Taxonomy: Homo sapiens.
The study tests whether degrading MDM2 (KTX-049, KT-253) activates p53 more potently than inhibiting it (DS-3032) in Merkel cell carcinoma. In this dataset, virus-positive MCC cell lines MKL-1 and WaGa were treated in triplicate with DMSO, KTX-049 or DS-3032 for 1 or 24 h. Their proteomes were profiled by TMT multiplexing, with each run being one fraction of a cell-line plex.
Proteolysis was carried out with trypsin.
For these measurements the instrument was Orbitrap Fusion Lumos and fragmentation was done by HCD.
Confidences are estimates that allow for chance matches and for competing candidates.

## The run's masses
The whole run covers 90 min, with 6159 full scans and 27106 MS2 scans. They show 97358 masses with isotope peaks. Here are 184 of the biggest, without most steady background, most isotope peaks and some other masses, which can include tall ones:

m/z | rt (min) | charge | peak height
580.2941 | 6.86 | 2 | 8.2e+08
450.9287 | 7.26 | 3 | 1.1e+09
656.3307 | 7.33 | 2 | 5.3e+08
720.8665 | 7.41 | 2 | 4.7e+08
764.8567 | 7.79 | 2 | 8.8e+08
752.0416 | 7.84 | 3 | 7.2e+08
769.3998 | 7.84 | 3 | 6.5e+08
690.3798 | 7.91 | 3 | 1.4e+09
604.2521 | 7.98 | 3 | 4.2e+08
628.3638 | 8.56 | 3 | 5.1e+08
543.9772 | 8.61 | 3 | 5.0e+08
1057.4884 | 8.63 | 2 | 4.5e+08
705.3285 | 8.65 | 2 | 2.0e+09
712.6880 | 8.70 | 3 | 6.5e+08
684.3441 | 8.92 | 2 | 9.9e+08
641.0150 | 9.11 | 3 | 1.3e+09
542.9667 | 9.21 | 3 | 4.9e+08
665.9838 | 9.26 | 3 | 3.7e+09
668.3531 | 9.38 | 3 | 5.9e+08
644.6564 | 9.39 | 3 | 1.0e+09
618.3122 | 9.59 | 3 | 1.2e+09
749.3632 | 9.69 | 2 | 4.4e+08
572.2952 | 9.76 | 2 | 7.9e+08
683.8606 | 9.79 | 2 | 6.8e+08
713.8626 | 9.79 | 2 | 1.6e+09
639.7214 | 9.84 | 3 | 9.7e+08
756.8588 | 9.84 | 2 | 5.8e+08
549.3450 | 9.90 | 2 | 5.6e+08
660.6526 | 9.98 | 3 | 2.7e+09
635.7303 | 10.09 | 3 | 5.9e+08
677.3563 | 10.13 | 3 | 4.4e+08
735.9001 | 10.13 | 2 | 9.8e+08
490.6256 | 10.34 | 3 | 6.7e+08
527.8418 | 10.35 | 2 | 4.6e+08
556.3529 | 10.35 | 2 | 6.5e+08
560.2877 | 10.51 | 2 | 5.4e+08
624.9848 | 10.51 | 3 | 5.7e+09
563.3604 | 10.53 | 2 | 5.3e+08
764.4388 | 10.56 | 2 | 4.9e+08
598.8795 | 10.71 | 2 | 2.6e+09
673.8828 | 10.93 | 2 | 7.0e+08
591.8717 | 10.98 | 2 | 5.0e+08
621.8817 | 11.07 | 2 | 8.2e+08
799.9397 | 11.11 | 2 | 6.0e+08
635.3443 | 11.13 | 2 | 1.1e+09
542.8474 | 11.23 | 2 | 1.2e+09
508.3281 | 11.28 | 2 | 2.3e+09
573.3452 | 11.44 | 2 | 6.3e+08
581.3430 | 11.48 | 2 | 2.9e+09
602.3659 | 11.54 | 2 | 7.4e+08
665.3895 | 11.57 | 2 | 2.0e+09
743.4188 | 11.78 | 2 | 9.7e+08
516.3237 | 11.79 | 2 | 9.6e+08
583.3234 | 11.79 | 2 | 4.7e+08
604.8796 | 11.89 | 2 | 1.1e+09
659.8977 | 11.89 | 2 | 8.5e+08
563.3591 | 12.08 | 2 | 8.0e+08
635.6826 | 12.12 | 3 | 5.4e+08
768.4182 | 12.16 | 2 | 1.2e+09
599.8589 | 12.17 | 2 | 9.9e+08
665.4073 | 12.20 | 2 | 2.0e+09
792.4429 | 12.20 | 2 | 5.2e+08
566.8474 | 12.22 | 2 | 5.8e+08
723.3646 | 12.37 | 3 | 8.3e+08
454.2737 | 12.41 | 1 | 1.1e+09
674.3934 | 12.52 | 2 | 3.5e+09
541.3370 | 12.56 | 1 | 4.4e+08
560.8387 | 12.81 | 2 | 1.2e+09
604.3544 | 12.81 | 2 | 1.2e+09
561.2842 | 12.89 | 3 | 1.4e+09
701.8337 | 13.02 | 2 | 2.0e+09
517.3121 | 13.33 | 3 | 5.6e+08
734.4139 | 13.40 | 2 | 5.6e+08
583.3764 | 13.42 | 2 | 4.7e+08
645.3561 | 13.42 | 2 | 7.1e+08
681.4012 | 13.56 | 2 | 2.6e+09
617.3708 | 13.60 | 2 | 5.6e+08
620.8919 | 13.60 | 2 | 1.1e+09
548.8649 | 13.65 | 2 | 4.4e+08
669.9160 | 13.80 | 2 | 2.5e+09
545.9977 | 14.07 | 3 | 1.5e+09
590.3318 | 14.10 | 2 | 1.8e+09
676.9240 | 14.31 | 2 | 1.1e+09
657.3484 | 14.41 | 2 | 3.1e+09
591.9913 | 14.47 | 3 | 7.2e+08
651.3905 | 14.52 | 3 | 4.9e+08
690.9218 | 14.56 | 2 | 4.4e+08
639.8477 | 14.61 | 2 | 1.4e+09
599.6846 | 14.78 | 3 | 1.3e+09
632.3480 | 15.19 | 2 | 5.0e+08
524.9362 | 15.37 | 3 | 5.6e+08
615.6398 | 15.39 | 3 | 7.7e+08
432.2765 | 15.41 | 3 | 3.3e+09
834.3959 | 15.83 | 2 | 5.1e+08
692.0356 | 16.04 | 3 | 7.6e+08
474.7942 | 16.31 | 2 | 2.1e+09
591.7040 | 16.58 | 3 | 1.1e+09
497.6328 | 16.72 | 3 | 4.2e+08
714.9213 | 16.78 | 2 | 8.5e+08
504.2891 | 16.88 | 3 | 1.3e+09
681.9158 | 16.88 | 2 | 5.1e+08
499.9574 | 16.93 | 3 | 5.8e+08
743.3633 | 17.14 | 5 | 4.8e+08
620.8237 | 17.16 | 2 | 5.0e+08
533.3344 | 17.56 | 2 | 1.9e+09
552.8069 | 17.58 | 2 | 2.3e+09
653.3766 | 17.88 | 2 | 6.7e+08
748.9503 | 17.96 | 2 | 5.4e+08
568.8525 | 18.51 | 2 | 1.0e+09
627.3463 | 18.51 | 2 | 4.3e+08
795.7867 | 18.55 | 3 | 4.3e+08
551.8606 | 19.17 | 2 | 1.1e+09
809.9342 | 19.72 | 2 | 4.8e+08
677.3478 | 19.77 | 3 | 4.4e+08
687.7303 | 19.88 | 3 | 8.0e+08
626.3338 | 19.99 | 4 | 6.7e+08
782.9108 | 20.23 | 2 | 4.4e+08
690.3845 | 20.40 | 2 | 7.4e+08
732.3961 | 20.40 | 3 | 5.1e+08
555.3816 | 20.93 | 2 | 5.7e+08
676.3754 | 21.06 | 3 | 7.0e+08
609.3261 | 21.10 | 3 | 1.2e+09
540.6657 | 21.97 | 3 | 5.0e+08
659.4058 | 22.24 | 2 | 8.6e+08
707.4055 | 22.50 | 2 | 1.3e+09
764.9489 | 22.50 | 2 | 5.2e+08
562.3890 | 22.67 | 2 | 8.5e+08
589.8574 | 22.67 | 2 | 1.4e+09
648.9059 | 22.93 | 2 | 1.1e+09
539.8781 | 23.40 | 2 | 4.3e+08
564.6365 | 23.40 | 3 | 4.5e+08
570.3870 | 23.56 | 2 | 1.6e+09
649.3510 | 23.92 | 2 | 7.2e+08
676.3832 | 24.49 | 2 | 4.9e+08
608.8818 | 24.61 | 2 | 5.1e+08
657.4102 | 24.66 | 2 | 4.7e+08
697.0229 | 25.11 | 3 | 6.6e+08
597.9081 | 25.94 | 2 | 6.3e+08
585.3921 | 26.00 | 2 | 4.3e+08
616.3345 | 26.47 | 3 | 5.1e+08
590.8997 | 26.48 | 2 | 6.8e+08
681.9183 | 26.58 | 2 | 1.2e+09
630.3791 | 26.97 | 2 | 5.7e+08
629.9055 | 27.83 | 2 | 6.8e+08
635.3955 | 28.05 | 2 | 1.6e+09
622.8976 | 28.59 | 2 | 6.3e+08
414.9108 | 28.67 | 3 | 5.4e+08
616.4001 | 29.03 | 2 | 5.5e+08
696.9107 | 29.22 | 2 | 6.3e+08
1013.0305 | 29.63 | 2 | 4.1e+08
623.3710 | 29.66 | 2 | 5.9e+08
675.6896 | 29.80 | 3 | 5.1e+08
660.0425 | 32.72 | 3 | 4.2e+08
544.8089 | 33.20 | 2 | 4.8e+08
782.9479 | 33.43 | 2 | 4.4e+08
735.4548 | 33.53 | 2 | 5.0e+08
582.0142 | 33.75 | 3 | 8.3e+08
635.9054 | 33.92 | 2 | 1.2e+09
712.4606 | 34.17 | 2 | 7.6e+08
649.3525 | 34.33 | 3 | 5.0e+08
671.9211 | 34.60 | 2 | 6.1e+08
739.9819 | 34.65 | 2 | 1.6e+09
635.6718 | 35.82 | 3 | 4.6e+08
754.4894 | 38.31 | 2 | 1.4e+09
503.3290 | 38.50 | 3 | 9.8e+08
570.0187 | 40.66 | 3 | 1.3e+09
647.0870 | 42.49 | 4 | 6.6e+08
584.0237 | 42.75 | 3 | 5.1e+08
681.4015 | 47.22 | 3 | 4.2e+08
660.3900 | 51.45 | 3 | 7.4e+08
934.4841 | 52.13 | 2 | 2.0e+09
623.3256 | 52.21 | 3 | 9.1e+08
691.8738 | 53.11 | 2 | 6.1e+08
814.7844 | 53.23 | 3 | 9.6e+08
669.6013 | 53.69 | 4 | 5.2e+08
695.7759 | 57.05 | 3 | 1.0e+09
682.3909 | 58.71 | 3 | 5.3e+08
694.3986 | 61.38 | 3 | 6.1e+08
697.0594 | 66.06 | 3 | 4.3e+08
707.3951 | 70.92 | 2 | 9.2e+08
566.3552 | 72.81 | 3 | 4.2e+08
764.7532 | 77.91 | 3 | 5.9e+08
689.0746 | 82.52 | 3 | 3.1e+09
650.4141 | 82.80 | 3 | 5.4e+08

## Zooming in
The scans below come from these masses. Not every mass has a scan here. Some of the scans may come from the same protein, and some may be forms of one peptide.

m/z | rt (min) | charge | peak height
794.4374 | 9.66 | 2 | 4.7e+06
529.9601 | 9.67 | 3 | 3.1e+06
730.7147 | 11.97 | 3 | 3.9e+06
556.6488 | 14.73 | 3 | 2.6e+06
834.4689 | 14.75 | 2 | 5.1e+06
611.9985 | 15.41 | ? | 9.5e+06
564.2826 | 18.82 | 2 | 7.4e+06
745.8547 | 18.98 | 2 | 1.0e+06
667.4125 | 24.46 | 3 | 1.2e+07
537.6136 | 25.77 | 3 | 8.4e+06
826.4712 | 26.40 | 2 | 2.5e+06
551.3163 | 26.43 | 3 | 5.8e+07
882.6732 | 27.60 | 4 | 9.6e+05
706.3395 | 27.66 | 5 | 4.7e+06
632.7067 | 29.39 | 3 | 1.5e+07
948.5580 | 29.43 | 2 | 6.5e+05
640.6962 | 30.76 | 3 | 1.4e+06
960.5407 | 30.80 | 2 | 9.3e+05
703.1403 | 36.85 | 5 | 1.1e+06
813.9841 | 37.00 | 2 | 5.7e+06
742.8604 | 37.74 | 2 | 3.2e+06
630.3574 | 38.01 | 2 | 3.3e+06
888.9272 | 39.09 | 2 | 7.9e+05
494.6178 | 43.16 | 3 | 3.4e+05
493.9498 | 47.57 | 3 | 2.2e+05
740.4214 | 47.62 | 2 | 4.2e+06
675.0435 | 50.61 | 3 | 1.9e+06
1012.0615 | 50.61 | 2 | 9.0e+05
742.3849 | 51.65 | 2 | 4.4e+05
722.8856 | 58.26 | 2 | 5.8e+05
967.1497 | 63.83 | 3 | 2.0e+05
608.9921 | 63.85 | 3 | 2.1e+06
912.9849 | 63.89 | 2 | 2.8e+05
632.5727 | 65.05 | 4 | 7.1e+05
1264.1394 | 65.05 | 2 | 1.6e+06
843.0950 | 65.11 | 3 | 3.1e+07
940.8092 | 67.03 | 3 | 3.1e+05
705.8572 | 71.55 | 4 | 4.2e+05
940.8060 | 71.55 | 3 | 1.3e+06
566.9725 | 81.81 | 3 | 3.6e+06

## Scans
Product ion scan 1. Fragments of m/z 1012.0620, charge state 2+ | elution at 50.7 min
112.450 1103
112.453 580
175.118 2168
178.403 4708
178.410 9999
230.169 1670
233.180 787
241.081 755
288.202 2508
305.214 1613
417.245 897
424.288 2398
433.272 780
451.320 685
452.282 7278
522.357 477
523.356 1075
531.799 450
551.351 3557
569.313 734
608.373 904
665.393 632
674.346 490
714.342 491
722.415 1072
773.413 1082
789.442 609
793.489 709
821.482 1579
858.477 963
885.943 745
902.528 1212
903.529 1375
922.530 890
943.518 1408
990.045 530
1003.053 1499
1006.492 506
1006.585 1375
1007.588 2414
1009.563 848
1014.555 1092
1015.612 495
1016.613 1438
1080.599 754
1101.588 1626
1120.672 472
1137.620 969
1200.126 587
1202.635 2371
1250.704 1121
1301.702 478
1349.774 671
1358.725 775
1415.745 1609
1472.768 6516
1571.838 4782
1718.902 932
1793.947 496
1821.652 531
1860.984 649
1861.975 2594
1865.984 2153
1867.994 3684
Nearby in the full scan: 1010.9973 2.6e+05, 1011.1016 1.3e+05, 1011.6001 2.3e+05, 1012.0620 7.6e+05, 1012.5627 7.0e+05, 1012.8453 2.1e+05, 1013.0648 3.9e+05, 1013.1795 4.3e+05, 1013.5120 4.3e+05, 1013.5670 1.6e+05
Peptide matches:
1. [TMTpro]-FVGGGVTSAGLVQEEIR (99%)
Annotation: 175.118 y1 +R | 288.202 y2 +I | 417.245 y3 +E | 674.346 y5 +QE | 773.413 y6 +V | 943.518 y8 +GL | 1014.555 y9 +A | 1101.588 y10 +S | 1202.635 y11 +T | 1301.702 y12 +V | 1358.725 y13 +G | 1415.745 y14 +G | 1472.768 y15 +G | 1571.838 y16 +V | 452.282 b1 +[TMTpro]-F | 551.351 b2 +V | 608.373 b3 +G | 665.393 b4 +G | 722.415 b5 +G | 821.482 b6 +V | 922.530 b7 +T | 1009.563 b8 +S | 1080.599 b9 +A | 1137.620 b10 +G | 1250.704 b11 +L | 1349.774 b12 +V | 1718.902 b15-NH3 | 424.288 a1 | 523.356 a2 | 793.489 a6 | 1003.053 precursor-H2O++ | 305.214 cleaved tag

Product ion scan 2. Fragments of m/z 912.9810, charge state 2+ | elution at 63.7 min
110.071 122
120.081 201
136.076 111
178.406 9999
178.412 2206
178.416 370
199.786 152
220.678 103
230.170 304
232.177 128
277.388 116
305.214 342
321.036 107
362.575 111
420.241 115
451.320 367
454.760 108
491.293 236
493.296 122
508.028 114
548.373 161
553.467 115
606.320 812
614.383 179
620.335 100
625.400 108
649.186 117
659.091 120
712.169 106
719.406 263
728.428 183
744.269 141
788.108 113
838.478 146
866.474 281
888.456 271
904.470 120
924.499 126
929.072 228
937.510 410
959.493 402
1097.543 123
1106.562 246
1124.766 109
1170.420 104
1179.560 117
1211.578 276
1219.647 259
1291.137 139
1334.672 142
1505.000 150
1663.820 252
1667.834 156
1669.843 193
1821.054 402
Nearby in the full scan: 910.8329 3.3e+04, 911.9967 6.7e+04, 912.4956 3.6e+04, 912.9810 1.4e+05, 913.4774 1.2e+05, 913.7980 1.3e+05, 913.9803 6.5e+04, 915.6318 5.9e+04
Peptide matches:
1. [TMTpro]-WDLFAC[Carbamidomethyl]NYK[TMTpro] (99%)
Annotation: 451.320 y1 +K[TMTpro] | 614.383 y2 +Y | 728.428 y3 +N | 888.456 y4 +C[Carbamidomethyl] | 959.493 y5 +A | 1106.562 y6 +F | 1219.647 y7 +L | 1334.672 y8 +D | 491.293 b1 +[TMTpro]-W | 606.320 b2 +D | 719.406 b3 +L | 866.474 b4 +F | 937.510 b5 +A | 1097.543 b6 +C[Carbamidomethyl] | 1211.578 b7 +N | 838.478 a4 | 904.470 precursor-NH3++ | 120.081 imm. F | 136.076 imm. Y | 305.214 cleaved tag

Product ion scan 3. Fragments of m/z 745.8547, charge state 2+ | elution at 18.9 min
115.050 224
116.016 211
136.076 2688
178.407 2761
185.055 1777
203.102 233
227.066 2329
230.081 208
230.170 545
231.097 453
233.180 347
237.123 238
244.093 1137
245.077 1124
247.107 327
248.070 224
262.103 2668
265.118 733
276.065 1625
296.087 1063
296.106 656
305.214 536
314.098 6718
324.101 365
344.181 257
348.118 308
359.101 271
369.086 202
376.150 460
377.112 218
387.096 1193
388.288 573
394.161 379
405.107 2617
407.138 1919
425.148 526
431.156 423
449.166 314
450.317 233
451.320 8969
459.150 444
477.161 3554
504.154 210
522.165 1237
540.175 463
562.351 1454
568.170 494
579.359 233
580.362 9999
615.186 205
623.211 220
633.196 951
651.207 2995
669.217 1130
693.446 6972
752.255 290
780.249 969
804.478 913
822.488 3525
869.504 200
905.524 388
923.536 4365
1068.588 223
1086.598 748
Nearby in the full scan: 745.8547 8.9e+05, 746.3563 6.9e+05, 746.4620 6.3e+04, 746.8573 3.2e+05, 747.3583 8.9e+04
Peptide matches:
1. [Acetyl]-SDC[Carbamidomethyl]YTELEK[TMTpro] (99%)
Annotation: 451.320 y1 +K[TMTpro] | 580.362 y2 +E | 693.446 y3 +L | 822.488 y4 +E | 923.536 y5 +T | 1086.598 y6 +Y | 245.077 b2 +[Acetyl]-SD | 405.107 b3 +C[Carbamidomethyl] | 568.170 b4 +Y | 669.217 b5 +T | 562.351 y2-H2O | 804.478 y4-H2O | 905.524 y5-H2O | 1068.588 y6-H2O | 227.066 b2-H2O | 387.096 b3-H2O | 651.207 b5-H2O | 780.249 b6-H2O | 377.112 a3 | 540.175 a4 | 203.102 internal TE-CO | 231.097 internal TE | 237.123 internal YT-CO | 247.107 internal YT-H2O | 248.070 internal DC[Carbamidomethyl]-CO | 265.118 internal YT | 276.065 internal DC[Carbamidomethyl] | 296.106 internal C[Carbamidomethyl]Y-CO | 324.101 internal C[Carbamidomethyl]Y | 344.181 internal TEL | 376.150 internal YTE-H2O | 394.161 internal YTE | 407.138 internal C[Carbamidomethyl]YT-H2O | 425.148 internal C[Carbamidomethyl]YT | 136.076 imm. Y | 305.214 cleaved tag

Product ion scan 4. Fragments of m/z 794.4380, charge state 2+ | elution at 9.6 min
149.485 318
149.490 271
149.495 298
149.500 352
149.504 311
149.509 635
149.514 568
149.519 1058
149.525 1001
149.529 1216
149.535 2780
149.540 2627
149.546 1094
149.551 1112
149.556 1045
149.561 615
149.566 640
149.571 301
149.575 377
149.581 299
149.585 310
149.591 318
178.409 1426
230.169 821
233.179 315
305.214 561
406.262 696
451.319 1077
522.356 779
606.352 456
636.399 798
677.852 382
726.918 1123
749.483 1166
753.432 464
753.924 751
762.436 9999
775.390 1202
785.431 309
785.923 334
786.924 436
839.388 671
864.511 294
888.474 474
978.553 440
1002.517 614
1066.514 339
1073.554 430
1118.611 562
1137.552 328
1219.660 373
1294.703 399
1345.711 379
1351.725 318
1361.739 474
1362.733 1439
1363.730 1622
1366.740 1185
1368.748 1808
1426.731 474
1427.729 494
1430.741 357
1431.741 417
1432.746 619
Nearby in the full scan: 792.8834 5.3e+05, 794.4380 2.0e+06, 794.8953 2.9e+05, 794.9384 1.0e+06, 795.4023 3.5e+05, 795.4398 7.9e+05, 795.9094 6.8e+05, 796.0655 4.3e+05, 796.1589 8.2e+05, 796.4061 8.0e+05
Peptide matches:
1. [TMTpro]-TGM[Oxidation]NDLNAK[TMTpro] (90%)
Annotation: 451.319 y1 +K[TMTpro] | 522.356 y2 +A | 636.399 y3 +N | 749.483 y4 +L | 864.511 y5 +D | 978.553 y6 +N | 406.262 b1 +[TMTpro]-T | 839.388 b5 | 1066.514 b7 +LN | 1137.552 b8 +A | 1118.611 y8-CH4SO | 775.390 b5-CH4SO | 888.474 b6-CH4SO | 1002.517 b7-CH4SO | 1073.554 b8-CH4SO | 762.436 precursor-CH4SO++ | 785.431 precursor-H2O++ | 785.923 precursor-NH3++ | 305.214 cleaved tag

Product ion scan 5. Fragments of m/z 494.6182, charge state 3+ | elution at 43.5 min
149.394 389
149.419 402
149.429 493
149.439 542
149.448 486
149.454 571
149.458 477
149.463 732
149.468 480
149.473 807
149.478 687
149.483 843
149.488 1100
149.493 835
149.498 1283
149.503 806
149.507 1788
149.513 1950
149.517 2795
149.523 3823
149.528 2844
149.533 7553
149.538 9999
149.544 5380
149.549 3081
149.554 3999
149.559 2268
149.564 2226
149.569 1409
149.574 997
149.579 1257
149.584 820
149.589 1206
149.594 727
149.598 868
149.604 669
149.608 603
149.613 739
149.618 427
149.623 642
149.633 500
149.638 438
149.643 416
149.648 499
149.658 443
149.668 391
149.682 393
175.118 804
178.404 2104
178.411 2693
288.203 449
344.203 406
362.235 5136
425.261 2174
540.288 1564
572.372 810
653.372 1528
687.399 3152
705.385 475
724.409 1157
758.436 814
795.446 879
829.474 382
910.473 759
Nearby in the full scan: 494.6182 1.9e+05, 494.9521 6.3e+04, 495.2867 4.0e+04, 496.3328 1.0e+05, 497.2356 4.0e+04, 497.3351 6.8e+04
Peptide matches:
1. [TMTpro]-GPLDAALDHLR (99%)
Annotation: 175.118 y1 +R | 288.203 y2 +L | 425.261 y3 +H | 540.288 y4 +D | 653.372 y5 +L | 724.409 y6 +A | 795.446 y7 +A | 910.473 y8 +D | 362.235 b1 +[TMTpro]-G | 572.372 b3 +PL | 687.399 b4 +D | 758.436 b5 +A | 829.474 b6 +A

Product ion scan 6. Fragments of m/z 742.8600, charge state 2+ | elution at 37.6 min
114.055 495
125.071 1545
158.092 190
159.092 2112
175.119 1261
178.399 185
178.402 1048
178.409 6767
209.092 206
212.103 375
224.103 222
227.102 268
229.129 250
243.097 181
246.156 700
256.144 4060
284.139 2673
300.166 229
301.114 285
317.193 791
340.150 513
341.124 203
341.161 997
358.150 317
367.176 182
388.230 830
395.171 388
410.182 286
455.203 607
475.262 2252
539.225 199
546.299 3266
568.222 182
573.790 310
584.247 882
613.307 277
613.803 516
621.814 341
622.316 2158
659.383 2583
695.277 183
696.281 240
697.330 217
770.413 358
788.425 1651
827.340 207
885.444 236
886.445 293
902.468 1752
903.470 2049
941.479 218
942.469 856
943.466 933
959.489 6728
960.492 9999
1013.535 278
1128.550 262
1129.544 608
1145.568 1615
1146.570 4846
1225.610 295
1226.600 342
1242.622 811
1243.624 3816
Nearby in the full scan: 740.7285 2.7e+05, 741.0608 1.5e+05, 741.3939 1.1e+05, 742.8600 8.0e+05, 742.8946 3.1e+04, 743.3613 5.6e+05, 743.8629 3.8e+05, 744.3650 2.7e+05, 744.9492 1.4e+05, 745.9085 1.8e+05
Peptide matches:
1. [Acetyl]-AEPWGNELASAAAR (99%)
Annotation: 175.119 y1 +R | 246.156 y2 +A | 317.193 y3 +A | 388.230 y4 +A | 475.262 y5 +S | 546.299 y6 +A | 659.383 y7 +L | 788.425 y8 +E | 902.468 y9 +N | 959.489 y10 +G | 1145.568 y11 +W | 1242.622 y12 +P | 621.814 y12++ | 114.055 b1 +[Acetyl]-A | 243.097 b2 +E | 340.150 b3 +P | 158.092 y1-NH3 | 229.129 y2-NH3 | 300.166 y3-NH3 | 770.413 y8-H2O | 885.444 y9-NH3 | 941.479 y10-H2O | 942.469 y10-NH3 | 1128.550 y11-NH3 | 613.307 y12-NH3++ | 301.114 internal GNE | 341.161 internal PWG | 358.150 internal WGN | 455.203 internal PWGN | 584.247 internal PWGNE | 697.330 internal PWGNEL | 159.092 imm. W | 943.466 y10-NH3 isotope

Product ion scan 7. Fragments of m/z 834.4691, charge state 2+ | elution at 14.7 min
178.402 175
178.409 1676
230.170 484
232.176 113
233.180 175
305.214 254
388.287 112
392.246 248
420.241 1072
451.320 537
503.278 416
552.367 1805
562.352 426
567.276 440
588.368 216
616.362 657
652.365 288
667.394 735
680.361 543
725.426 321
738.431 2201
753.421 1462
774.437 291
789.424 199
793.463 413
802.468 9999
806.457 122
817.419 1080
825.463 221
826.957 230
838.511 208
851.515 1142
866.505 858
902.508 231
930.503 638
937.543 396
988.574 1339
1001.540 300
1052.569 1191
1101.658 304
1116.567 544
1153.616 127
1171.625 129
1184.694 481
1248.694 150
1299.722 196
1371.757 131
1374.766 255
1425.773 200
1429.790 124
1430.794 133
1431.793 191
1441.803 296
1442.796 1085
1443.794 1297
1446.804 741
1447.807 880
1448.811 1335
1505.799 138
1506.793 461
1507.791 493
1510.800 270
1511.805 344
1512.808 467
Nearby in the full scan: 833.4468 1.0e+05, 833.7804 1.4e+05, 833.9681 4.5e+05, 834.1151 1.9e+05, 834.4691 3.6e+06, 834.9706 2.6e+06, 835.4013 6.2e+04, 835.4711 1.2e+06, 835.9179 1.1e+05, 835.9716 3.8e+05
Peptide matches:
1. [TMTpro]-DM[Oxidation]IHIADTK[TMTpro] (99%)
Annotation: 451.320 y1 +K[TMTpro] | 552.367 y2 +T | 667.394 y3 +D | 738.431 y4 +A | 851.515 y5 +I | 988.574 y6 +H | 1101.658 y7 +I | 1248.694 y8 +M[Oxidation] | 420.241 b1 +[TMTpro]-D | 567.276 b2 +M[Oxidation] | 680.361 b3 +I | 817.419 b4 +H | 930.503 b5 +I | 1001.540 b6 +A | 1116.567 b7 +D | 1184.694 y8-CH4SO | 503.278 b2-CH4SO | 616.362 b3-CH4SO | 753.421 b4-CH4SO | 866.505 b5-CH4SO | 937.543 b6-CH4SO | 1052.569 b7-CH4SO | 1153.616 b8-CH4SO | 392.246 a1 | 652.365 a3 | 789.424 a4 | 902.508 a5 | 802.468 precursor-CH4SO++ | 825.463 precursor-H2O++ | 305.214 cleaved tag

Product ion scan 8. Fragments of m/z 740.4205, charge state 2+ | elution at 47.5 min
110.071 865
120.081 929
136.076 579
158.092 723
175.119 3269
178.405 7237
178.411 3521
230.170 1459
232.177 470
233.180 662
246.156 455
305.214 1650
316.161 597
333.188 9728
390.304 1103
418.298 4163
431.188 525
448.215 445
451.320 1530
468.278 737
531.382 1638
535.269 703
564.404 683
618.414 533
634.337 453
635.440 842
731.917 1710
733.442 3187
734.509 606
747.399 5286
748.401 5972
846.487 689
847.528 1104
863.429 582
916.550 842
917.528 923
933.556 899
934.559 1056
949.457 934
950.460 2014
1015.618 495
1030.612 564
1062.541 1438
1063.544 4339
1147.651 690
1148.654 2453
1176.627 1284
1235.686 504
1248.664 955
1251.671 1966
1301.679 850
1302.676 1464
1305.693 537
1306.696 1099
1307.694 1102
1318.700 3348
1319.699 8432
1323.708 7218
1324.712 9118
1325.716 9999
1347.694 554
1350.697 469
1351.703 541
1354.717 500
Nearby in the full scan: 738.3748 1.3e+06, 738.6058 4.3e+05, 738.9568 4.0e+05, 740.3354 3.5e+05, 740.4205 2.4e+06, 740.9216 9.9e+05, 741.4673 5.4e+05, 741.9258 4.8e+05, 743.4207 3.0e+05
Peptide matches:
1. [TMTpro]-LLSDLSVDSAR (99%)
Annotation: 175.119 y1 +R | 246.156 y2 +A | 333.188 y3 +S | 448.215 y4 +D | 747.399 y7 +LSV | 949.457 y9 +SD | 1062.541 y10 +L | 418.298 b1 +[TMTpro]-L | 531.382 b2 +L | 618.414 b3 +S | 733.442 b4 +D | 933.556 b6 +LS | 1147.651 b8 +VD | 158.092 y1-NH3 | 316.161 y3-NH3 | 431.188 y4-NH3 | 390.304 a1 | 305.214 cleaved tag | 934.559 b6 isotope
Likely co-fragmented peptide: [TMTpro]-DDVIVALK[TMTpro], charge 2, m/z 740.97; its peaks: 451.320 y1 | 535.269 b2 | 564.404 y2 | 634.337 b3 | 635.440 y3 | 734.509 y4 | 846.487 b5 | 917.528 b6 | 1030.612 b7

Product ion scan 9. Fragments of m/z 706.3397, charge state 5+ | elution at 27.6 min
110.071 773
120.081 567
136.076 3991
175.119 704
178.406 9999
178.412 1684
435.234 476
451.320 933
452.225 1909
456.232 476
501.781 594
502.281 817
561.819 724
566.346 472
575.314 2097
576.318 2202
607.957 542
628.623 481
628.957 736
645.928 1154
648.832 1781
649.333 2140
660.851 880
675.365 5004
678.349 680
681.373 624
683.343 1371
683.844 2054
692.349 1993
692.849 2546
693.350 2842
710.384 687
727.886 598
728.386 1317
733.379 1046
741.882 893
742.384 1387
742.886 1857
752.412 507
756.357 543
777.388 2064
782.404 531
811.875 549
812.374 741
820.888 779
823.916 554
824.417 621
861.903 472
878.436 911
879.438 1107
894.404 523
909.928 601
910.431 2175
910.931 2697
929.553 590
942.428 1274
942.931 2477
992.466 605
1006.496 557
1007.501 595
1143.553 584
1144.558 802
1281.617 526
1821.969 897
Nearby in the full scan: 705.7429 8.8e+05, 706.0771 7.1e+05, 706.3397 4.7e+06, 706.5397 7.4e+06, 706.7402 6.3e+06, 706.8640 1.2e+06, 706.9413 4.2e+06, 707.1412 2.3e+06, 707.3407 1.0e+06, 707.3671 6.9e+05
Peptide matches:
1. [TMTpro]-LRPEDSFM[Oxidation]SVYPM[Oxidation]QTEHHQTPLDYNR (90%)
Annotation: 175.119 y1 +R | 452.225 y3 +YN | 777.388 y6 +PLD | 878.436 y7 +T | 1006.496 y8 +Q | 1143.553 y9 +H | 501.781 b6++ | 575.314 b7++ +F | 648.832 b8++ +M[Oxidation] | 692.349 b9++ +S | 741.882 b10++ +V | 683.343 b9-H2O++ | 110.071 imm. H | 120.081 imm. F | 136.076 imm. Y | 649.333 b8++ isotope | 683.844 b9-H2O++ isotope | 692.849 b9++ isotope | 693.350 b9++ 2nd isotope | 742.384 b10++ isotope | 742.886 b10++ 2nd isotope | 1007.501 y8 isotope | 1144.558 y9 isotope

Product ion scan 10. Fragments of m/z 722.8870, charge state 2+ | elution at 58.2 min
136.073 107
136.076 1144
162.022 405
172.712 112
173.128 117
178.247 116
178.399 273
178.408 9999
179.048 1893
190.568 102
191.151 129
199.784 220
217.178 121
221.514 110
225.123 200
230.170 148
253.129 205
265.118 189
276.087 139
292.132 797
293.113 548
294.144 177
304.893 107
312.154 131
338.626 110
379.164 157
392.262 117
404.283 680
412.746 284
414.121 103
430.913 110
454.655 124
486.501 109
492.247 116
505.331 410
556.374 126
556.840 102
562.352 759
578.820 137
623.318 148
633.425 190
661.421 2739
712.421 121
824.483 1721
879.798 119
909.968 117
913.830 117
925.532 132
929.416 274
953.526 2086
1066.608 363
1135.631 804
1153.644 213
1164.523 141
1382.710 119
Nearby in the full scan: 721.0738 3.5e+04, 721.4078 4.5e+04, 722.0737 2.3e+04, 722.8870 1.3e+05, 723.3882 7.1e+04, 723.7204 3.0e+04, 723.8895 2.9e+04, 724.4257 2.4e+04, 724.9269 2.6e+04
Peptide matches:
1. [TMTpro]-VTGVYELSLC[Carbamidomethyl] (99%)
Annotation: 179.048 y1 +C[Carbamidomethyl] | 292.132 y2 +L | 379.164 y3 +S | 492.247 y4 +L | 404.283 b1 +[TMTpro]-V | 505.331 b2 +T | 562.352 b3 +G | 661.421 b4 +V | 824.483 b5 +Y | 953.526 b6 +E | 1066.608 b7 +L | 1153.644 b8 +S | 1135.631 b8-H2O | 633.425 a4 | 925.532 a6 | 265.118 internal YE-CO | 293.113 internal YE | 136.076 imm. Y

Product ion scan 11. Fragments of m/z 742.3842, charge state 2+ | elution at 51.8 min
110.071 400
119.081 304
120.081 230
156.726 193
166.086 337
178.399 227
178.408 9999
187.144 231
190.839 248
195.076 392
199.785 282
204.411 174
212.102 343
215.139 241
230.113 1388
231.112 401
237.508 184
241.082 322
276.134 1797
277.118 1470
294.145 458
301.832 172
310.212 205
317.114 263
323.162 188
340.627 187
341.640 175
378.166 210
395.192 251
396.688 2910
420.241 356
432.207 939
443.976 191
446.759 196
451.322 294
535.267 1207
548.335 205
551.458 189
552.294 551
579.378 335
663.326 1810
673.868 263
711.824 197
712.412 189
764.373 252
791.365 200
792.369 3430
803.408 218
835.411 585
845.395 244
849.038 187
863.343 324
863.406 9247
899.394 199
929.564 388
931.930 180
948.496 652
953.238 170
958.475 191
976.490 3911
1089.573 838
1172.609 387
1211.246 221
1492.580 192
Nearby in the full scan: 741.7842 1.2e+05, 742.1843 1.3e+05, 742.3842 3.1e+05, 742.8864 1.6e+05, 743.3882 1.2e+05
Peptide matches:
1. [TMTpro]-DDQEAILTQF (99%)
Annotation: 166.086 y1 +F | 294.145 y2 +Q | 395.192 y3 +T | 420.241 b1 +[TMTpro]-D | 535.267 b2 +D | 663.326 b3 +Q | 792.369 b4 +E | 863.406 b5 +A | 976.490 b6 +I | 1089.573 b7 +L | 276.134 y2-H2O | 277.118 y2-NH3 | 378.166 y3-NH3 | 845.395 b5-H2O | 958.475 b6-H2O | 1172.609 b8-H2O | 764.373 a4 | 835.411 a5 | 948.496 a6 | 187.144 internal LT-CO | 212.102 internal TQ-H2O | 215.139 internal LT | 230.113 internal TQ | 120.081 imm. F

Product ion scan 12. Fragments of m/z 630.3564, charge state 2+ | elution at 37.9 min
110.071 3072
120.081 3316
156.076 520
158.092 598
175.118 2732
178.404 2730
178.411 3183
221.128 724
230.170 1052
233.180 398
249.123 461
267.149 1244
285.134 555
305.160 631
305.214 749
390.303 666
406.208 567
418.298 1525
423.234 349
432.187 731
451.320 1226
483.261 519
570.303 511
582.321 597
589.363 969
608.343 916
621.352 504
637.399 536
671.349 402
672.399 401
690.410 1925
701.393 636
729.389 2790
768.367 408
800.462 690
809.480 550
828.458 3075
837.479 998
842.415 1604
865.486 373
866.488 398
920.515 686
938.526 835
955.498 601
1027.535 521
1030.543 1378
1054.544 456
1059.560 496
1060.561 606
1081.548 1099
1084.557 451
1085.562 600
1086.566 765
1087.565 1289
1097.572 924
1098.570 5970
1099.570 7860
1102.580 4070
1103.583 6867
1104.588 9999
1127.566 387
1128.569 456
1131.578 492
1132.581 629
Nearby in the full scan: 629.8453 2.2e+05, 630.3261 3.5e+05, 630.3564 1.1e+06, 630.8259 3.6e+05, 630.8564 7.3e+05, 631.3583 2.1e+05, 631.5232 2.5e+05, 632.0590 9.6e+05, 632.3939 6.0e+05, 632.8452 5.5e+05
Peptide matches:
1. [TMTpro]-LGNTFTFR (99%)
Annotation: 175.118 y1 +R | 423.234 y3 +TF | 570.303 y4 +F | 671.349 y5 +T | 842.415 y7 +GN | 418.298 b1 +[TMTpro]-L | 589.363 b3 +GN | 690.410 b4 +T | 837.479 b5 +F | 938.526 b6 +T | 158.092 y1-NH3 | 305.160 y2-NH3 | 406.208 y3-NH3 | 768.367 y6-NH3 | 672.399 b4-H2O | 920.515 b6-H2O | 390.303 a1 | 809.480 a5 | 621.352 precursor-H2O++ | 120.081 imm. F | 305.214 cleaved tag

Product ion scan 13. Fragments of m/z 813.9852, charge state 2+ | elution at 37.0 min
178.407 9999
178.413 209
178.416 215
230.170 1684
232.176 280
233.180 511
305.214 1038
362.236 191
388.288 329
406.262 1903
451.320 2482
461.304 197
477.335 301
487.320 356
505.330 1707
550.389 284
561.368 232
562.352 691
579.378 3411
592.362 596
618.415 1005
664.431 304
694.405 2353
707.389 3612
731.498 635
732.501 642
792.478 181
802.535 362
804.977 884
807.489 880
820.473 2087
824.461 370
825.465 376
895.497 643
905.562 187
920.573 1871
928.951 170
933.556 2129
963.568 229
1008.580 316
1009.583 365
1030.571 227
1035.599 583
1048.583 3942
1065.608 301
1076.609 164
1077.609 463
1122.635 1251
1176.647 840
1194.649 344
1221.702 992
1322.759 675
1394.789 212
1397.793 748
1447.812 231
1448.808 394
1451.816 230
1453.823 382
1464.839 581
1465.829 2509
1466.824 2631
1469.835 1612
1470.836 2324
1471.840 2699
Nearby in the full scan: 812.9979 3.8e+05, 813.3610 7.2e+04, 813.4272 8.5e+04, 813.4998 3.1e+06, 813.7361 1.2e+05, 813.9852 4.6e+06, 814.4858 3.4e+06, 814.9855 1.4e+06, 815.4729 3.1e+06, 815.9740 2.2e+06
Peptide matches:
1. [TMTpro]-TVSDLIDQK[TMTpro] (99%)
Annotation: 451.320 y1 +K[TMTpro] | 579.378 y2 +Q | 694.405 y3 +D | 807.489 y4 +I | 920.573 y5 +L | 1035.599 y6 +D | 1122.635 y7 +S | 1221.702 y8 +V | 406.262 b1 +[TMTpro]-T | 505.330 b2 +V | 592.362 b3 +S | 707.389 b4 +D | 820.473 b5 +L | 933.556 b6 +I | 1048.583 b7 +D | 1176.647 b8 +Q | 561.368 y2-H2O | 562.352 y2-NH3 | 487.320 b2-H2O | 1030.571 b7-H2O | 477.335 a2 | 792.478 a5 | 905.562 a6 | 804.977 precursor-H2O++ | 305.214 cleaved tag

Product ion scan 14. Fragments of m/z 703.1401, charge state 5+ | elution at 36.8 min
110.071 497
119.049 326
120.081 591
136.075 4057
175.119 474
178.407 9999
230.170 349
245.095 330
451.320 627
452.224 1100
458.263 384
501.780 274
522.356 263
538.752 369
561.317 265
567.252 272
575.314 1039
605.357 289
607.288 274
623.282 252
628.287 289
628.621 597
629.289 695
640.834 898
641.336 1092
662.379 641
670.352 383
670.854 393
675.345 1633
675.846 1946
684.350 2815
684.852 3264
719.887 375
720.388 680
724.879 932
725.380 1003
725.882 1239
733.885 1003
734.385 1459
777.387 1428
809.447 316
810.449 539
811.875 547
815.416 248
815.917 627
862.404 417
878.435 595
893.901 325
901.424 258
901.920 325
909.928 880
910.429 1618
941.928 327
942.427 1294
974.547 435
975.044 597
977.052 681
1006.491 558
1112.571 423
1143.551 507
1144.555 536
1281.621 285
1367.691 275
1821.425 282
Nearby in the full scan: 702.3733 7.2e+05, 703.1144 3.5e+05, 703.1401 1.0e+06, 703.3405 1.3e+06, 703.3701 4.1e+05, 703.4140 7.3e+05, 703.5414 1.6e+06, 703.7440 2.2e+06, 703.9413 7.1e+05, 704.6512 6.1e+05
Against scan 9, this peptide measures about 16.00 Da lighter. The peaks in common include that scan's b6++, b7++, y1, y3, y6, y7, y8 and y9. Shifted by that mass, divided by the ion's charge: that scan's b8++ to 640.834, b9++ to 684.350, b10++ to 733.885.
Peptide matches:
1. [TMTpro]-LRPEDSFMSVYPM[Oxidation]QTEHHQTPLDYNR (99%)
Annotation: 175.119 y1 +R | 452.224 y3 +YN | 567.252 y4 +D | 777.387 y6 +PL | 878.435 y7 +T | 1006.491 y8 +Q | 1143.551 y9 +H | 941.928 y15++ | 628.287 y15+++ | 458.263 b5++ | 501.780 b6++ +S | 575.314 b7++ +F | 640.834 b8++ +M | 1367.691 b9 +S | 684.350 b9++ | 733.885 b10++ +V | 815.416 b11++ +Y | 909.928 y15-CH4SO++ | 675.345 b9-H2O++ | 724.879 b10-H2O++ | 245.095 internal PM[Oxidation] | 110.071 imm. H | 120.081 imm. F | 136.075 imm. Y | 628.621 y15+++ isotope | 641.336 b8++ isotope | 675.846 b9-H2O++ isotope | 684.852 b9++ isotope | 725.380 b10-H2O++ isotope | 725.882 b10-H2O++ 2nd isotope | 734.385 b10++ isotope | 910.429 y15-CH4SO++ isotope | 1144.555 y9 isotope

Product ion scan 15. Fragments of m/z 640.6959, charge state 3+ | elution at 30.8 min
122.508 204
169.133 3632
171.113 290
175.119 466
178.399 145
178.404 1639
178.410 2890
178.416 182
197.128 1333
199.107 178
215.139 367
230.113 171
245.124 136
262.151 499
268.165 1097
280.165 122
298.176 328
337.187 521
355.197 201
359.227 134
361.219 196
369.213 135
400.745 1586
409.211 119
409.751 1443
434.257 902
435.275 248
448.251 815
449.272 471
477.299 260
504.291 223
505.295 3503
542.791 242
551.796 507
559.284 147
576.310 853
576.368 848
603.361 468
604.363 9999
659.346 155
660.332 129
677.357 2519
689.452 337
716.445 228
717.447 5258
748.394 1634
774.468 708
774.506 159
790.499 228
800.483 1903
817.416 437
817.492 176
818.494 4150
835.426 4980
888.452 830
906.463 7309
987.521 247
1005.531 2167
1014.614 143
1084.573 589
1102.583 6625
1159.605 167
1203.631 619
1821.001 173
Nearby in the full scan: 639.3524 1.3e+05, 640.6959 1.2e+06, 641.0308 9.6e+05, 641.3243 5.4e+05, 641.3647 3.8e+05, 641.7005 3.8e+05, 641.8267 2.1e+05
Peptide matches:
1. [TMTpro]-EAVITPVASATQSVSR (99%)
Annotation: 175.119 y1 +R | 262.151 y2 +S | 361.219 y3 +V | 448.251 y4 +S | 576.310 y5 +Q | 677.357 y6 +T | 748.394 y7 +A | 835.426 y8 +S | 906.463 y9 +A | 1005.531 y10 +V | 1102.583 y11 +P | 551.796 y11++ | 1203.631 y12 +T | 434.257 b1 +[TMTpro]-E | 505.295 b2 +A | 604.363 b3 +V | 717.447 b4 +I | 818.494 b5 +T | 1014.614 b7 +PV | 245.124 y2-NH3 | 559.284 y5-NH3 | 659.346 y6-H2O | 660.332 y6-NH3 | 817.416 y8-H2O | 409.211 y8-H2O++ | 888.452 y9-H2O | 987.521 y10-H2O | 1084.573 y11-H2O | 542.791 y11-H2O++ | 800.483 b5-H2O | 477.299 a2 | 576.368 a3 | 689.452 a4 | 790.499 a5 | 169.133 internal PV-CO | 171.113 internal AV | 197.128 internal PV | 199.107 internal TP | 215.139 internal IT | 230.113 internal TQ | 268.165 internal PVA | 280.165 internal TPV-H2O | 298.176 internal TPV | 355.197 internal PVAS | 369.213 internal TPVA

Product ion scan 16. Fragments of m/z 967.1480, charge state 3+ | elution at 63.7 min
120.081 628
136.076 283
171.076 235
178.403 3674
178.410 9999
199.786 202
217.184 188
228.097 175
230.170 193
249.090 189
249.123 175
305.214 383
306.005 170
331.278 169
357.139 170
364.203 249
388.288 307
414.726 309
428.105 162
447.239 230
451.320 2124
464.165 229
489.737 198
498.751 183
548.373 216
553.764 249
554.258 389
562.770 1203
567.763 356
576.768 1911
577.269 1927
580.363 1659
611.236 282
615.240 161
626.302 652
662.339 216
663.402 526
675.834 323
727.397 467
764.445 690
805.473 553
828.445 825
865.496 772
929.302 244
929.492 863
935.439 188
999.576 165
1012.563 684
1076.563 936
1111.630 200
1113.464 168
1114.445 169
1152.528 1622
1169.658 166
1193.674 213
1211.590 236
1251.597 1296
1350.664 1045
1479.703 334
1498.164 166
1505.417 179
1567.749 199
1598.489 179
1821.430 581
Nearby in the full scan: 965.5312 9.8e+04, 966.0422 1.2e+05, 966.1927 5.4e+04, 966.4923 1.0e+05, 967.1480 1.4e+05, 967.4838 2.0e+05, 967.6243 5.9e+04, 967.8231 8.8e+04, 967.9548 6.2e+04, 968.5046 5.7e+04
Peptide matches: unassigned

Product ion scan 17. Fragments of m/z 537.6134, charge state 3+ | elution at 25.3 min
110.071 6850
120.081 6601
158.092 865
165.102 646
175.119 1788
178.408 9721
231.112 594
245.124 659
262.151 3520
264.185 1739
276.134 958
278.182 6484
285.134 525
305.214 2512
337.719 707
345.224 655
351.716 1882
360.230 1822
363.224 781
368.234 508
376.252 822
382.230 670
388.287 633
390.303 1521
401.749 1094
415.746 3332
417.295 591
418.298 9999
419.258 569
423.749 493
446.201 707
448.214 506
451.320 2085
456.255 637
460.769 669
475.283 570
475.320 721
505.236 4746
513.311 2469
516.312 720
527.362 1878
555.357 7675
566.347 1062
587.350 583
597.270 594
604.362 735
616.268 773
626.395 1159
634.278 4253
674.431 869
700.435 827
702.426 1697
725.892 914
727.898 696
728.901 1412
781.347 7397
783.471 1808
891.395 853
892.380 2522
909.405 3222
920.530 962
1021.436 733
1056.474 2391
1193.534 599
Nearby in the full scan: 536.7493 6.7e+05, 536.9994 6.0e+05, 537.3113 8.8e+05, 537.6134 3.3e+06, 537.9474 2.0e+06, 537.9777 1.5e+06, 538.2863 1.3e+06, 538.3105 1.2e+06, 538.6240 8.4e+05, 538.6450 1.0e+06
Peptide matches:
1. [TMTpro]-LHFQFEGGESR (99%)
Annotation: 175.119 y1 +R | 262.151 y2 +S | 448.214 y4 +GE | 505.236 y5 +G | 634.278 y6 +E | 781.347 y7 +F | 909.405 y8 +Q | 1056.474 y9 +F | 1193.534 y10 +H | 597.270 y10++ | 418.298 b1 +[TMTpro]-L | 555.357 b2 +H | 278.182 b2++ | 702.426 b3 +F | 351.716 b3++ | 415.746 b4++ +Q | 158.092 y1-NH3 | 245.124 y2-NH3 | 616.268 y6-H2O | 891.395 y8-H2O | 892.380 y8-NH3 | 446.201 y8-H2O++ | 390.303 a1 | 527.362 a2 | 674.431 a3 | 276.134 internal FQ | 285.134 internal HF | 110.071 imm. H | 120.081 imm. F | 305.214 cleaved tag
Likely co-fragmented peptide: [TMTpro]-AHIHM[Oxidation]LLEGLR, charge 3, m/z 537.31; its peaks: 345.224 y3 | 513.311 b2 | 587.350 y5 | 626.395 b3 | 700.435 y6

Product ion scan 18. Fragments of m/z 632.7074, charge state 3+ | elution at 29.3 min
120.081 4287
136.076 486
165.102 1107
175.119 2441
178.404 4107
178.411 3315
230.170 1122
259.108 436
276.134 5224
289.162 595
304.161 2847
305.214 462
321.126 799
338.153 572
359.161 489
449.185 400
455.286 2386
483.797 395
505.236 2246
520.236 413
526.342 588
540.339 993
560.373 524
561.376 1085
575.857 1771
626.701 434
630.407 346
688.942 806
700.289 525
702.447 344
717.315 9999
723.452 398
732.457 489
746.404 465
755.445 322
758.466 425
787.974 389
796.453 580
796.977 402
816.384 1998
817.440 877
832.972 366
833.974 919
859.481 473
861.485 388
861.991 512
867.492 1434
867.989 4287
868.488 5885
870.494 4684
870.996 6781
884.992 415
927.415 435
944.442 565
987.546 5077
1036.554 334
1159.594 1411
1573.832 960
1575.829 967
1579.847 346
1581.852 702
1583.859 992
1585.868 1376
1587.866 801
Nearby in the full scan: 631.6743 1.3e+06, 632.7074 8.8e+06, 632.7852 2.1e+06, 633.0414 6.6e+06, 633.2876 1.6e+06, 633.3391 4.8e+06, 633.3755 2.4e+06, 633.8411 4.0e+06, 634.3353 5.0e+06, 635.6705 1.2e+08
Peptide matches:
1. [TMTpro]-K[TMTpro]GDGIALLSEER (99%)
Annotation: 175.119 y1 +R | 304.161 y2 +E | 520.236 y4 +SE | 746.404 y6 +LL | 817.440 y7 +A | 987.546 y9 +GI | 1159.594 y11 +GD | 455.286 b3++ +[TMTpro]-K[TMTpro]GD | 483.797 b4++ +G | 540.339 b5++ +I | 575.857 b6++ +A | 688.942 b8++ +LL | 732.457 b9++ +S | 796.977 b10++ +E | 723.452 b9-H2O++ | 787.974 b10-H2O++ | 626.701 precursor-H2O+++ | 305.214 cleaved tag

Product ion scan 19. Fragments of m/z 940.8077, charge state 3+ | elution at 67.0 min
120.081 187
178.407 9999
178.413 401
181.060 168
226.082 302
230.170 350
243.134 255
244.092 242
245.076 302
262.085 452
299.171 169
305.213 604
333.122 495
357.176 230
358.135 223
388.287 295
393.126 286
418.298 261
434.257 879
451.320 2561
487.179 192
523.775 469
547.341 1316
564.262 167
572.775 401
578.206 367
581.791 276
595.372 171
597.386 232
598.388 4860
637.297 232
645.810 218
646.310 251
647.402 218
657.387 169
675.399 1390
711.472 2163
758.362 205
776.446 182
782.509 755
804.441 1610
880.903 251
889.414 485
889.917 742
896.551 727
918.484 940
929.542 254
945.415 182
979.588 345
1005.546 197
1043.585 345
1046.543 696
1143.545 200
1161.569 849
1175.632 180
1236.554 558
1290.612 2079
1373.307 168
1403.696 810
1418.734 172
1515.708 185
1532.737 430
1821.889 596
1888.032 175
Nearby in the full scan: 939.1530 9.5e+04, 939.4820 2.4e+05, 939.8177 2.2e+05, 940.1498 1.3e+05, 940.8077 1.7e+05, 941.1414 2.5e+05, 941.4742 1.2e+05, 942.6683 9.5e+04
Peptide matches:
1. [TMTpro]-ELQENQDEIENMM[Oxidation]NAIFK[TMTpro] (98%)
Annotation: 451.320 y1 +K[TMTpro] | 598.388 y2 +F | 711.472 y3 +I | 782.509 y4 +A | 896.551 y5 +N | 1043.585 y6 +M[Oxidation] | 434.257 b1 +[TMTpro]-E | 547.341 b2 +L | 675.399 b3 +Q | 804.441 b4 +E | 918.484 b5 +N | 1046.543 b6 +Q | 1161.569 b7 +D | 1290.612 b8 +E | 1403.696 b9 +I | 1532.737 b10 +E | 979.588 y6-CH4SO | 657.387 b3-H2O | 1515.708 b10-NH3 | 647.402 a3 | 776.446 a4 | 226.082 internal EN-H2O | 243.134 internal EI | 244.092 internal EN | 245.076 internal DE | 262.085 internal M[Oxidation]N | 299.171 internal NAI | 333.122 internal M[Oxidation]NA | 357.176 internal IEN | 358.135 internal NQD | 393.126 internal NMM[Oxidation] | 487.179 internal ENQD | 120.081 imm. F | 305.213 cleaved tag

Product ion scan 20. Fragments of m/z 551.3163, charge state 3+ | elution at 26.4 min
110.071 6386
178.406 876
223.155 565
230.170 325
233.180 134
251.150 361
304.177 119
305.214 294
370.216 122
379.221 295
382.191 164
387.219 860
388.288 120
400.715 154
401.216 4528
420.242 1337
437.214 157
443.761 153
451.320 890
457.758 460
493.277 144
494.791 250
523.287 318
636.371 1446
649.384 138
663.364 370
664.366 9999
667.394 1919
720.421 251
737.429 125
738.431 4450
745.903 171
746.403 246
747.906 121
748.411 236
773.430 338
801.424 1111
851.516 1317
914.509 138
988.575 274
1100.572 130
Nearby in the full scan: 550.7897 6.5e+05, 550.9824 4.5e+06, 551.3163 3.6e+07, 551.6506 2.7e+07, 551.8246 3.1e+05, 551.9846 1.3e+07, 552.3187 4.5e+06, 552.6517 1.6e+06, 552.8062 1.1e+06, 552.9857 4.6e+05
Against scan 7, the neutral mass is about 16.00 Da lighter. The peaks in common include that scan's b1, y1, y3, y4, y5 and y6. Moved by the same mass: scan 7's b3 to 664.366, b4 to 801.424, b5 to 914.509, b7 to 1100.572.
Peptide matches:
1. [TMTpro]-DMIHIADTK[TMTpro] (99%)
Annotation: 451.320 y1 +K[TMTpro] | 667.394 y3 +DT | 738.431 y4 +A | 851.516 y5 +I | 988.575 y6 +H | 494.791 y6++ | 420.242 b1 +[TMTpro]-D | 664.366 b3 +MI | 801.424 b4 +H | 401.216 b4++ | 914.509 b5 +I | 457.758 b5++ | 493.277 b6++ +A | 1100.572 b7 +D | 649.384 y3-H2O | 720.421 y4-H2O | 523.287 a2 | 636.371 a3 | 773.430 a4 | 223.155 internal IH-CO | 251.150 internal IH | 382.191 internal MIH | 437.214 internal HIAD | 110.071 imm. H | 305.214 cleaved tag

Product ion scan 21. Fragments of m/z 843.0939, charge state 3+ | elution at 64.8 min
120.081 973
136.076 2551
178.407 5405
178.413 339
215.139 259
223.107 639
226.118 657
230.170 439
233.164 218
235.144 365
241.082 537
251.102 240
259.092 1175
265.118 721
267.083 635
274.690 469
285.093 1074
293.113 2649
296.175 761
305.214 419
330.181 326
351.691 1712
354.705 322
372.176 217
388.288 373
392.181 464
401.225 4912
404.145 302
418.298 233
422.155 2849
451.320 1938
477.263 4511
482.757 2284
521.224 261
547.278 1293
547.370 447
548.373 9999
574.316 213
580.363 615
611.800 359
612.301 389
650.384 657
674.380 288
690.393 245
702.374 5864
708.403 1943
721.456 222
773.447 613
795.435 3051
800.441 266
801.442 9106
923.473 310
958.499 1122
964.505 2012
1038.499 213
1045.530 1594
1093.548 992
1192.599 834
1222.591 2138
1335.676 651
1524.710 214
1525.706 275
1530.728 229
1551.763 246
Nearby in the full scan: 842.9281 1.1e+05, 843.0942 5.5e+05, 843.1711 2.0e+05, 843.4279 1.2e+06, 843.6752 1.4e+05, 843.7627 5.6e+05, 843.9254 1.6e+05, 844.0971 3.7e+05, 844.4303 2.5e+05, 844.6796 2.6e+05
Peptide matches:
1. [TMTpro]-GDPQVYEELFSYSC[Carbamidomethyl]PK[TMTpro] (99%)
Annotation: 451.320 y1 +K[TMTpro] | 548.373 y2 +P | 274.690 y2++ | 708.403 y3 +C[Carbamidomethyl] | 354.705 y3++ | 795.435 y4 +S | 958.499 y5 +Y | 1045.530 y6 +S | 1192.599 y7 +F | 477.263 b2 +[TMTpro]-GD | 574.316 b3 +P | 702.374 b4 +Q | 801.442 b5 +V | 964.505 b6 +Y | 1093.548 b7 +E | 1222.591 b8 +E | 1335.676 b9 +L | 690.393 y3-H2O | 1551.763 b11-H2O | 674.380 a4 | 773.447 a5 | 223.107 internal SY-CO | 226.118 internal PQ | 241.082 internal EE-H2O | 251.102 internal SY | 259.092 internal EE | 265.118 internal YE-CO | 293.113 internal YE | 372.176 internal EEL | 392.181 internal VYE | 404.145 internal YEE-H2O | 422.155 internal YEE | 521.224 internal VYEE | 120.081 imm. F | 136.076 imm. Y | 305.214 cleaved tag

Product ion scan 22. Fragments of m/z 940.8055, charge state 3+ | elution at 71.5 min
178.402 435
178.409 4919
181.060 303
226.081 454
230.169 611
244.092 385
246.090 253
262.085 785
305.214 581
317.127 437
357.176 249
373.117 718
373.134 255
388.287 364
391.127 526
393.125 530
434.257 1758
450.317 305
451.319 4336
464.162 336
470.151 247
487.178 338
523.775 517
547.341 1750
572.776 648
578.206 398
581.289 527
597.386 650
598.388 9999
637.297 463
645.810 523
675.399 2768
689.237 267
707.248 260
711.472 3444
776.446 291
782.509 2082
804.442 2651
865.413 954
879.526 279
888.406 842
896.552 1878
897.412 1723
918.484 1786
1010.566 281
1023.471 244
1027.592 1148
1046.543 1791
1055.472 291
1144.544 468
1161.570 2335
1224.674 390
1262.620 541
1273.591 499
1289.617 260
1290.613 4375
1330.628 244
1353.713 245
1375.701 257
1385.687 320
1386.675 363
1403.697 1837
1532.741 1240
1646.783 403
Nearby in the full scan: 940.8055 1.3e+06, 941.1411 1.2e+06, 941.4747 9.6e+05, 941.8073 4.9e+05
The same precursor as scan 19, but 5 min later. A modification may sit on another residue here, which would move the fragments between the two sites. Recurring here: that scan's b8, b9, b10, y1, y2, y3, y4 and y5.
Peptide matches:
1. [TMTpro]-ELQENQDEIENM[Oxidation]MNAIFK[TMTpro] (99%)
Annotation: 451.319 y1 +K[TMTpro] | 598.388 y2 +F | 711.472 y3 +I | 782.509 y4 +A | 896.552 y5 +N | 1027.592 y6 +M | 434.257 b1 +[TMTpro]-E | 547.341 b2 +L | 675.399 b3 +Q | 804.442 b4 +E | 918.484 b5 +N | 1046.543 b6 +Q | 1161.570 b7 +D | 1290.613 b8 +E | 1403.697 b9 +I | 1532.741 b10 +E | 1646.783 b11 +N | 879.526 y5-NH3 | 1010.566 y6-NH3 | 1224.674 y8-CH4SO | 1353.713 y9-CH4SO | 1144.544 b7-NH3 | 1273.591 b8-NH3 | 1385.687 b9-H2O | 1386.675 b9-NH3 | 776.446 a4 | 1262.620 a8 | 1375.701 a9 | 226.081 internal EN-H2O | 244.092 internal EN | 246.090 internal MN | 262.085 internal NM[Oxidation] | 317.127 internal MNA | 357.176 internal IEN | 373.117 internal ENM[Oxidation]-H2O | 373.134 internal QDE | 391.127 internal ENM[Oxidation] | 393.125 internal NM[Oxidation]M | 464.162 internal M[Oxidation]MNA | 487.178 internal ENQD | 305.214 cleaved tag

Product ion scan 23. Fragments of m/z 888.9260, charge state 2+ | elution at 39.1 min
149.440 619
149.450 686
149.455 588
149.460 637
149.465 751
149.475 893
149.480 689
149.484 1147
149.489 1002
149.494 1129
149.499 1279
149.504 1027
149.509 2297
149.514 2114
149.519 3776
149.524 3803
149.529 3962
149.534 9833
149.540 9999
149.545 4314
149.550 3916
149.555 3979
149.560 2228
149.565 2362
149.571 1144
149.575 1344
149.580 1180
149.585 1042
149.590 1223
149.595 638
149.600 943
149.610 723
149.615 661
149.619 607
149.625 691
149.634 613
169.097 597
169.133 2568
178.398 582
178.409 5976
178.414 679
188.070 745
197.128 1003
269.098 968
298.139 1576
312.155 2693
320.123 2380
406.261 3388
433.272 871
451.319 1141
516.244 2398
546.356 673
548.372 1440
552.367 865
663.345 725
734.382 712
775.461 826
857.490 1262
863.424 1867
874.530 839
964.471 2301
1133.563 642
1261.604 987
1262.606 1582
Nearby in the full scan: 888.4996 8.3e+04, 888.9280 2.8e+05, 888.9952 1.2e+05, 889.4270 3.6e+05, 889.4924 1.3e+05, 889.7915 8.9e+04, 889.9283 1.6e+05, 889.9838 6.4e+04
Peptide matches:
1. [TMTpro]-TPC[Carbamidomethyl]AETPAEPVDW (85%)
Annotation: 320.123 y2 +DW | 516.244 y4 +PV | 406.261 b1 +[TMTpro]-T | 663.345 b3 +PC[Carbamidomethyl] | 734.382 b4 +A | 863.424 b5 +E | 964.471 b6 +T | 1261.604 b9 +PAE

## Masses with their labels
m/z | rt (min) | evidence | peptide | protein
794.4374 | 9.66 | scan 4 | [TMTpro]-TGM[Oxidation]NDLNAK[TMTpro] | PARG
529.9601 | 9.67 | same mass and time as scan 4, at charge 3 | [TMTpro]-TGM[Oxidation]NDLNAK[TMTpro] | PARG
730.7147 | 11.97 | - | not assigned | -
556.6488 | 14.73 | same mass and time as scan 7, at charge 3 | [TMTpro]-DM[Oxidation]IHIADTK[TMTpro] | EIF3L
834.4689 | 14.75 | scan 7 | [TMTpro]-DM[Oxidation]IHIADTK[TMTpro] | EIF3L
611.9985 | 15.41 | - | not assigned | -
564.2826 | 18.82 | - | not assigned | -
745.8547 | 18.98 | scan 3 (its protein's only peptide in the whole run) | [Acetyl]-SDC[Carbamidomethyl]YTELEK[TMTpro] | S100A16 (rests on one peptide)
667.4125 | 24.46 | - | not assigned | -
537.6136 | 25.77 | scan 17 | [TMTpro]-LHFQFEGGESR | PARG
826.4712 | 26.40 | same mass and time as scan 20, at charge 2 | [TMTpro]-DMIHIADTK[TMTpro] | EIF3L
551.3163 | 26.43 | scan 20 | [TMTpro]-DMIHIADTK[TMTpro] | EIF3L
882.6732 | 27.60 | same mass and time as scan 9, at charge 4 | [TMTpro]-LRPEDSFM[Oxidation]SVYPM[Oxidation]QTEHHQTPLDYNR | STAG2
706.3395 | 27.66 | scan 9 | [TMTpro]-LRPEDSFM[Oxidation]SVYPM[Oxidation]QTEHHQTPLDYNR | STAG2
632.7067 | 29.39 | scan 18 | [TMTpro]-K[TMTpro]GDGIALLSEER | SH3BP4
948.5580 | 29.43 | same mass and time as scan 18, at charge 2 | [TMTpro]-K[TMTpro]GDGIALLSEER | SH3BP4
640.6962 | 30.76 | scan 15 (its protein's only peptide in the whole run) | [TMTpro]-EAVITPVASATQSVSR | RBL1 (rests on one peptide)
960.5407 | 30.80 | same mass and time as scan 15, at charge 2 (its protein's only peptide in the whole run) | [TMTpro]-EAVITPVASATQSVSR | RBL1 (rests on one peptide)
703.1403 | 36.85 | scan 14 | [TMTpro]-LRPEDSFMSVYPM[Oxidation]QTEHHQTPLDYNR | STAG2
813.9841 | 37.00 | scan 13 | [TMTpro]-TVSDLIDQK[TMTpro] | EIF3L
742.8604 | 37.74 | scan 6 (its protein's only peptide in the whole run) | [Acetyl]-AEPWGNELASAAAR | CDKN2C (rests on one peptide)
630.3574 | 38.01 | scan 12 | [TMTpro]-LGNTFTFR | KIF1A
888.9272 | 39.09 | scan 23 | [TMTpro]-TPC[Carbamidomethyl]AETPAEPVDW | KIF1A
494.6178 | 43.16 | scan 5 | [TMTpro]-GPLDAALDHLR | KIF1A
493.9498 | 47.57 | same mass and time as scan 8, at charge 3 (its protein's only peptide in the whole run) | [TMTpro]-LLSDLSVDSAR | CCDC14 (rests on one peptide)
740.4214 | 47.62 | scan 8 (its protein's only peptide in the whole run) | [TMTpro]-LLSDLSVDSAR | CCDC14 (rests on one peptide)
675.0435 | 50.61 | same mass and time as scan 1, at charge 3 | [TMTpro]-FVGGGVTSAGLVQEEIR | PARG
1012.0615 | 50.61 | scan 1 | [TMTpro]-FVGGGVTSAGLVQEEIR | PARG
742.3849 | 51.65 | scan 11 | [TMTpro]-DDQEAILTQF | SH3BP4
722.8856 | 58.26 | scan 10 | [TMTpro]-VTGVYELSLC[Carbamidomethyl] | KIF1A
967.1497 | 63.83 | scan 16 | not assigned | -
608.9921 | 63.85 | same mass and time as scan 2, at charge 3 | [TMTpro]-WDLFAC[Carbamidomethyl]NYK[TMTpro] | STAG2
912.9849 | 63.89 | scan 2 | [TMTpro]-WDLFAC[Carbamidomethyl]NYK[TMTpro] | STAG2
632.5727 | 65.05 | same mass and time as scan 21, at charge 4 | [TMTpro]-GDPQVYEELFSYSC[Carbamidomethyl]PK[TMTpro] | EIF3L
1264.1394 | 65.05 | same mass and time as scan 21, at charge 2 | [TMTpro]-GDPQVYEELFSYSC[Carbamidomethyl]PK[TMTpro] | EIF3L
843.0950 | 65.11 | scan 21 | [TMTpro]-GDPQVYEELFSYSC[Carbamidomethyl]PK[TMTpro] | EIF3L
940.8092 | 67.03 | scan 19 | [TMTpro]-ELQENQDEIENMM[Oxidation]NAIFK[TMTpro] | STAG2
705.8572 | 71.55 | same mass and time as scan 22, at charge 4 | [TMTpro]-ELQENQDEIENM[Oxidation]MNAIFK[TMTpro] | STAG2
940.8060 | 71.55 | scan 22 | [TMTpro]-ELQENQDEIENM[Oxidation]MNAIFK[TMTpro] | STAG2
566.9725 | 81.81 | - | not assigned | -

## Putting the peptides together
- Scans 1, 4 and 17: 3 peptides of Poly(ADP-ribose) glycohydrolase (PARG, Q86W56). These scans cover residues 366-385 and 742-758 of its 976 residues.
- Scans 2, 9, 14, 19 and 22: 3 peptides of Cohesin subunit SA-2 (STAG2, Q8N3U4). These scans cover residues 273-290, 706-714 and 1132-1157 of its 1231 residues.
- Scans 5, 10, 12 and 23: 4 peptides of Kinesin-like protein KIF1A (KIF1A, Q12756). These scans cover residues 607-619, 985-1003 and 1321-1330 of its 1690 residues.
- Scans 7, 13, 20 and 21: 3 peptides of Eukaryotic translation initiation factor 3 subunit L (EIF3L, Q9Y262). These scans cover residues 62-70, 404-419 and 526-534 of its 564 residues.
- Scans 11 and 18: 2 peptides of SH3 domain-binding protein 4 (SH3BP4, Q9P0V3). These scans cover residues 595-604 and 679-690 of its 963 residues.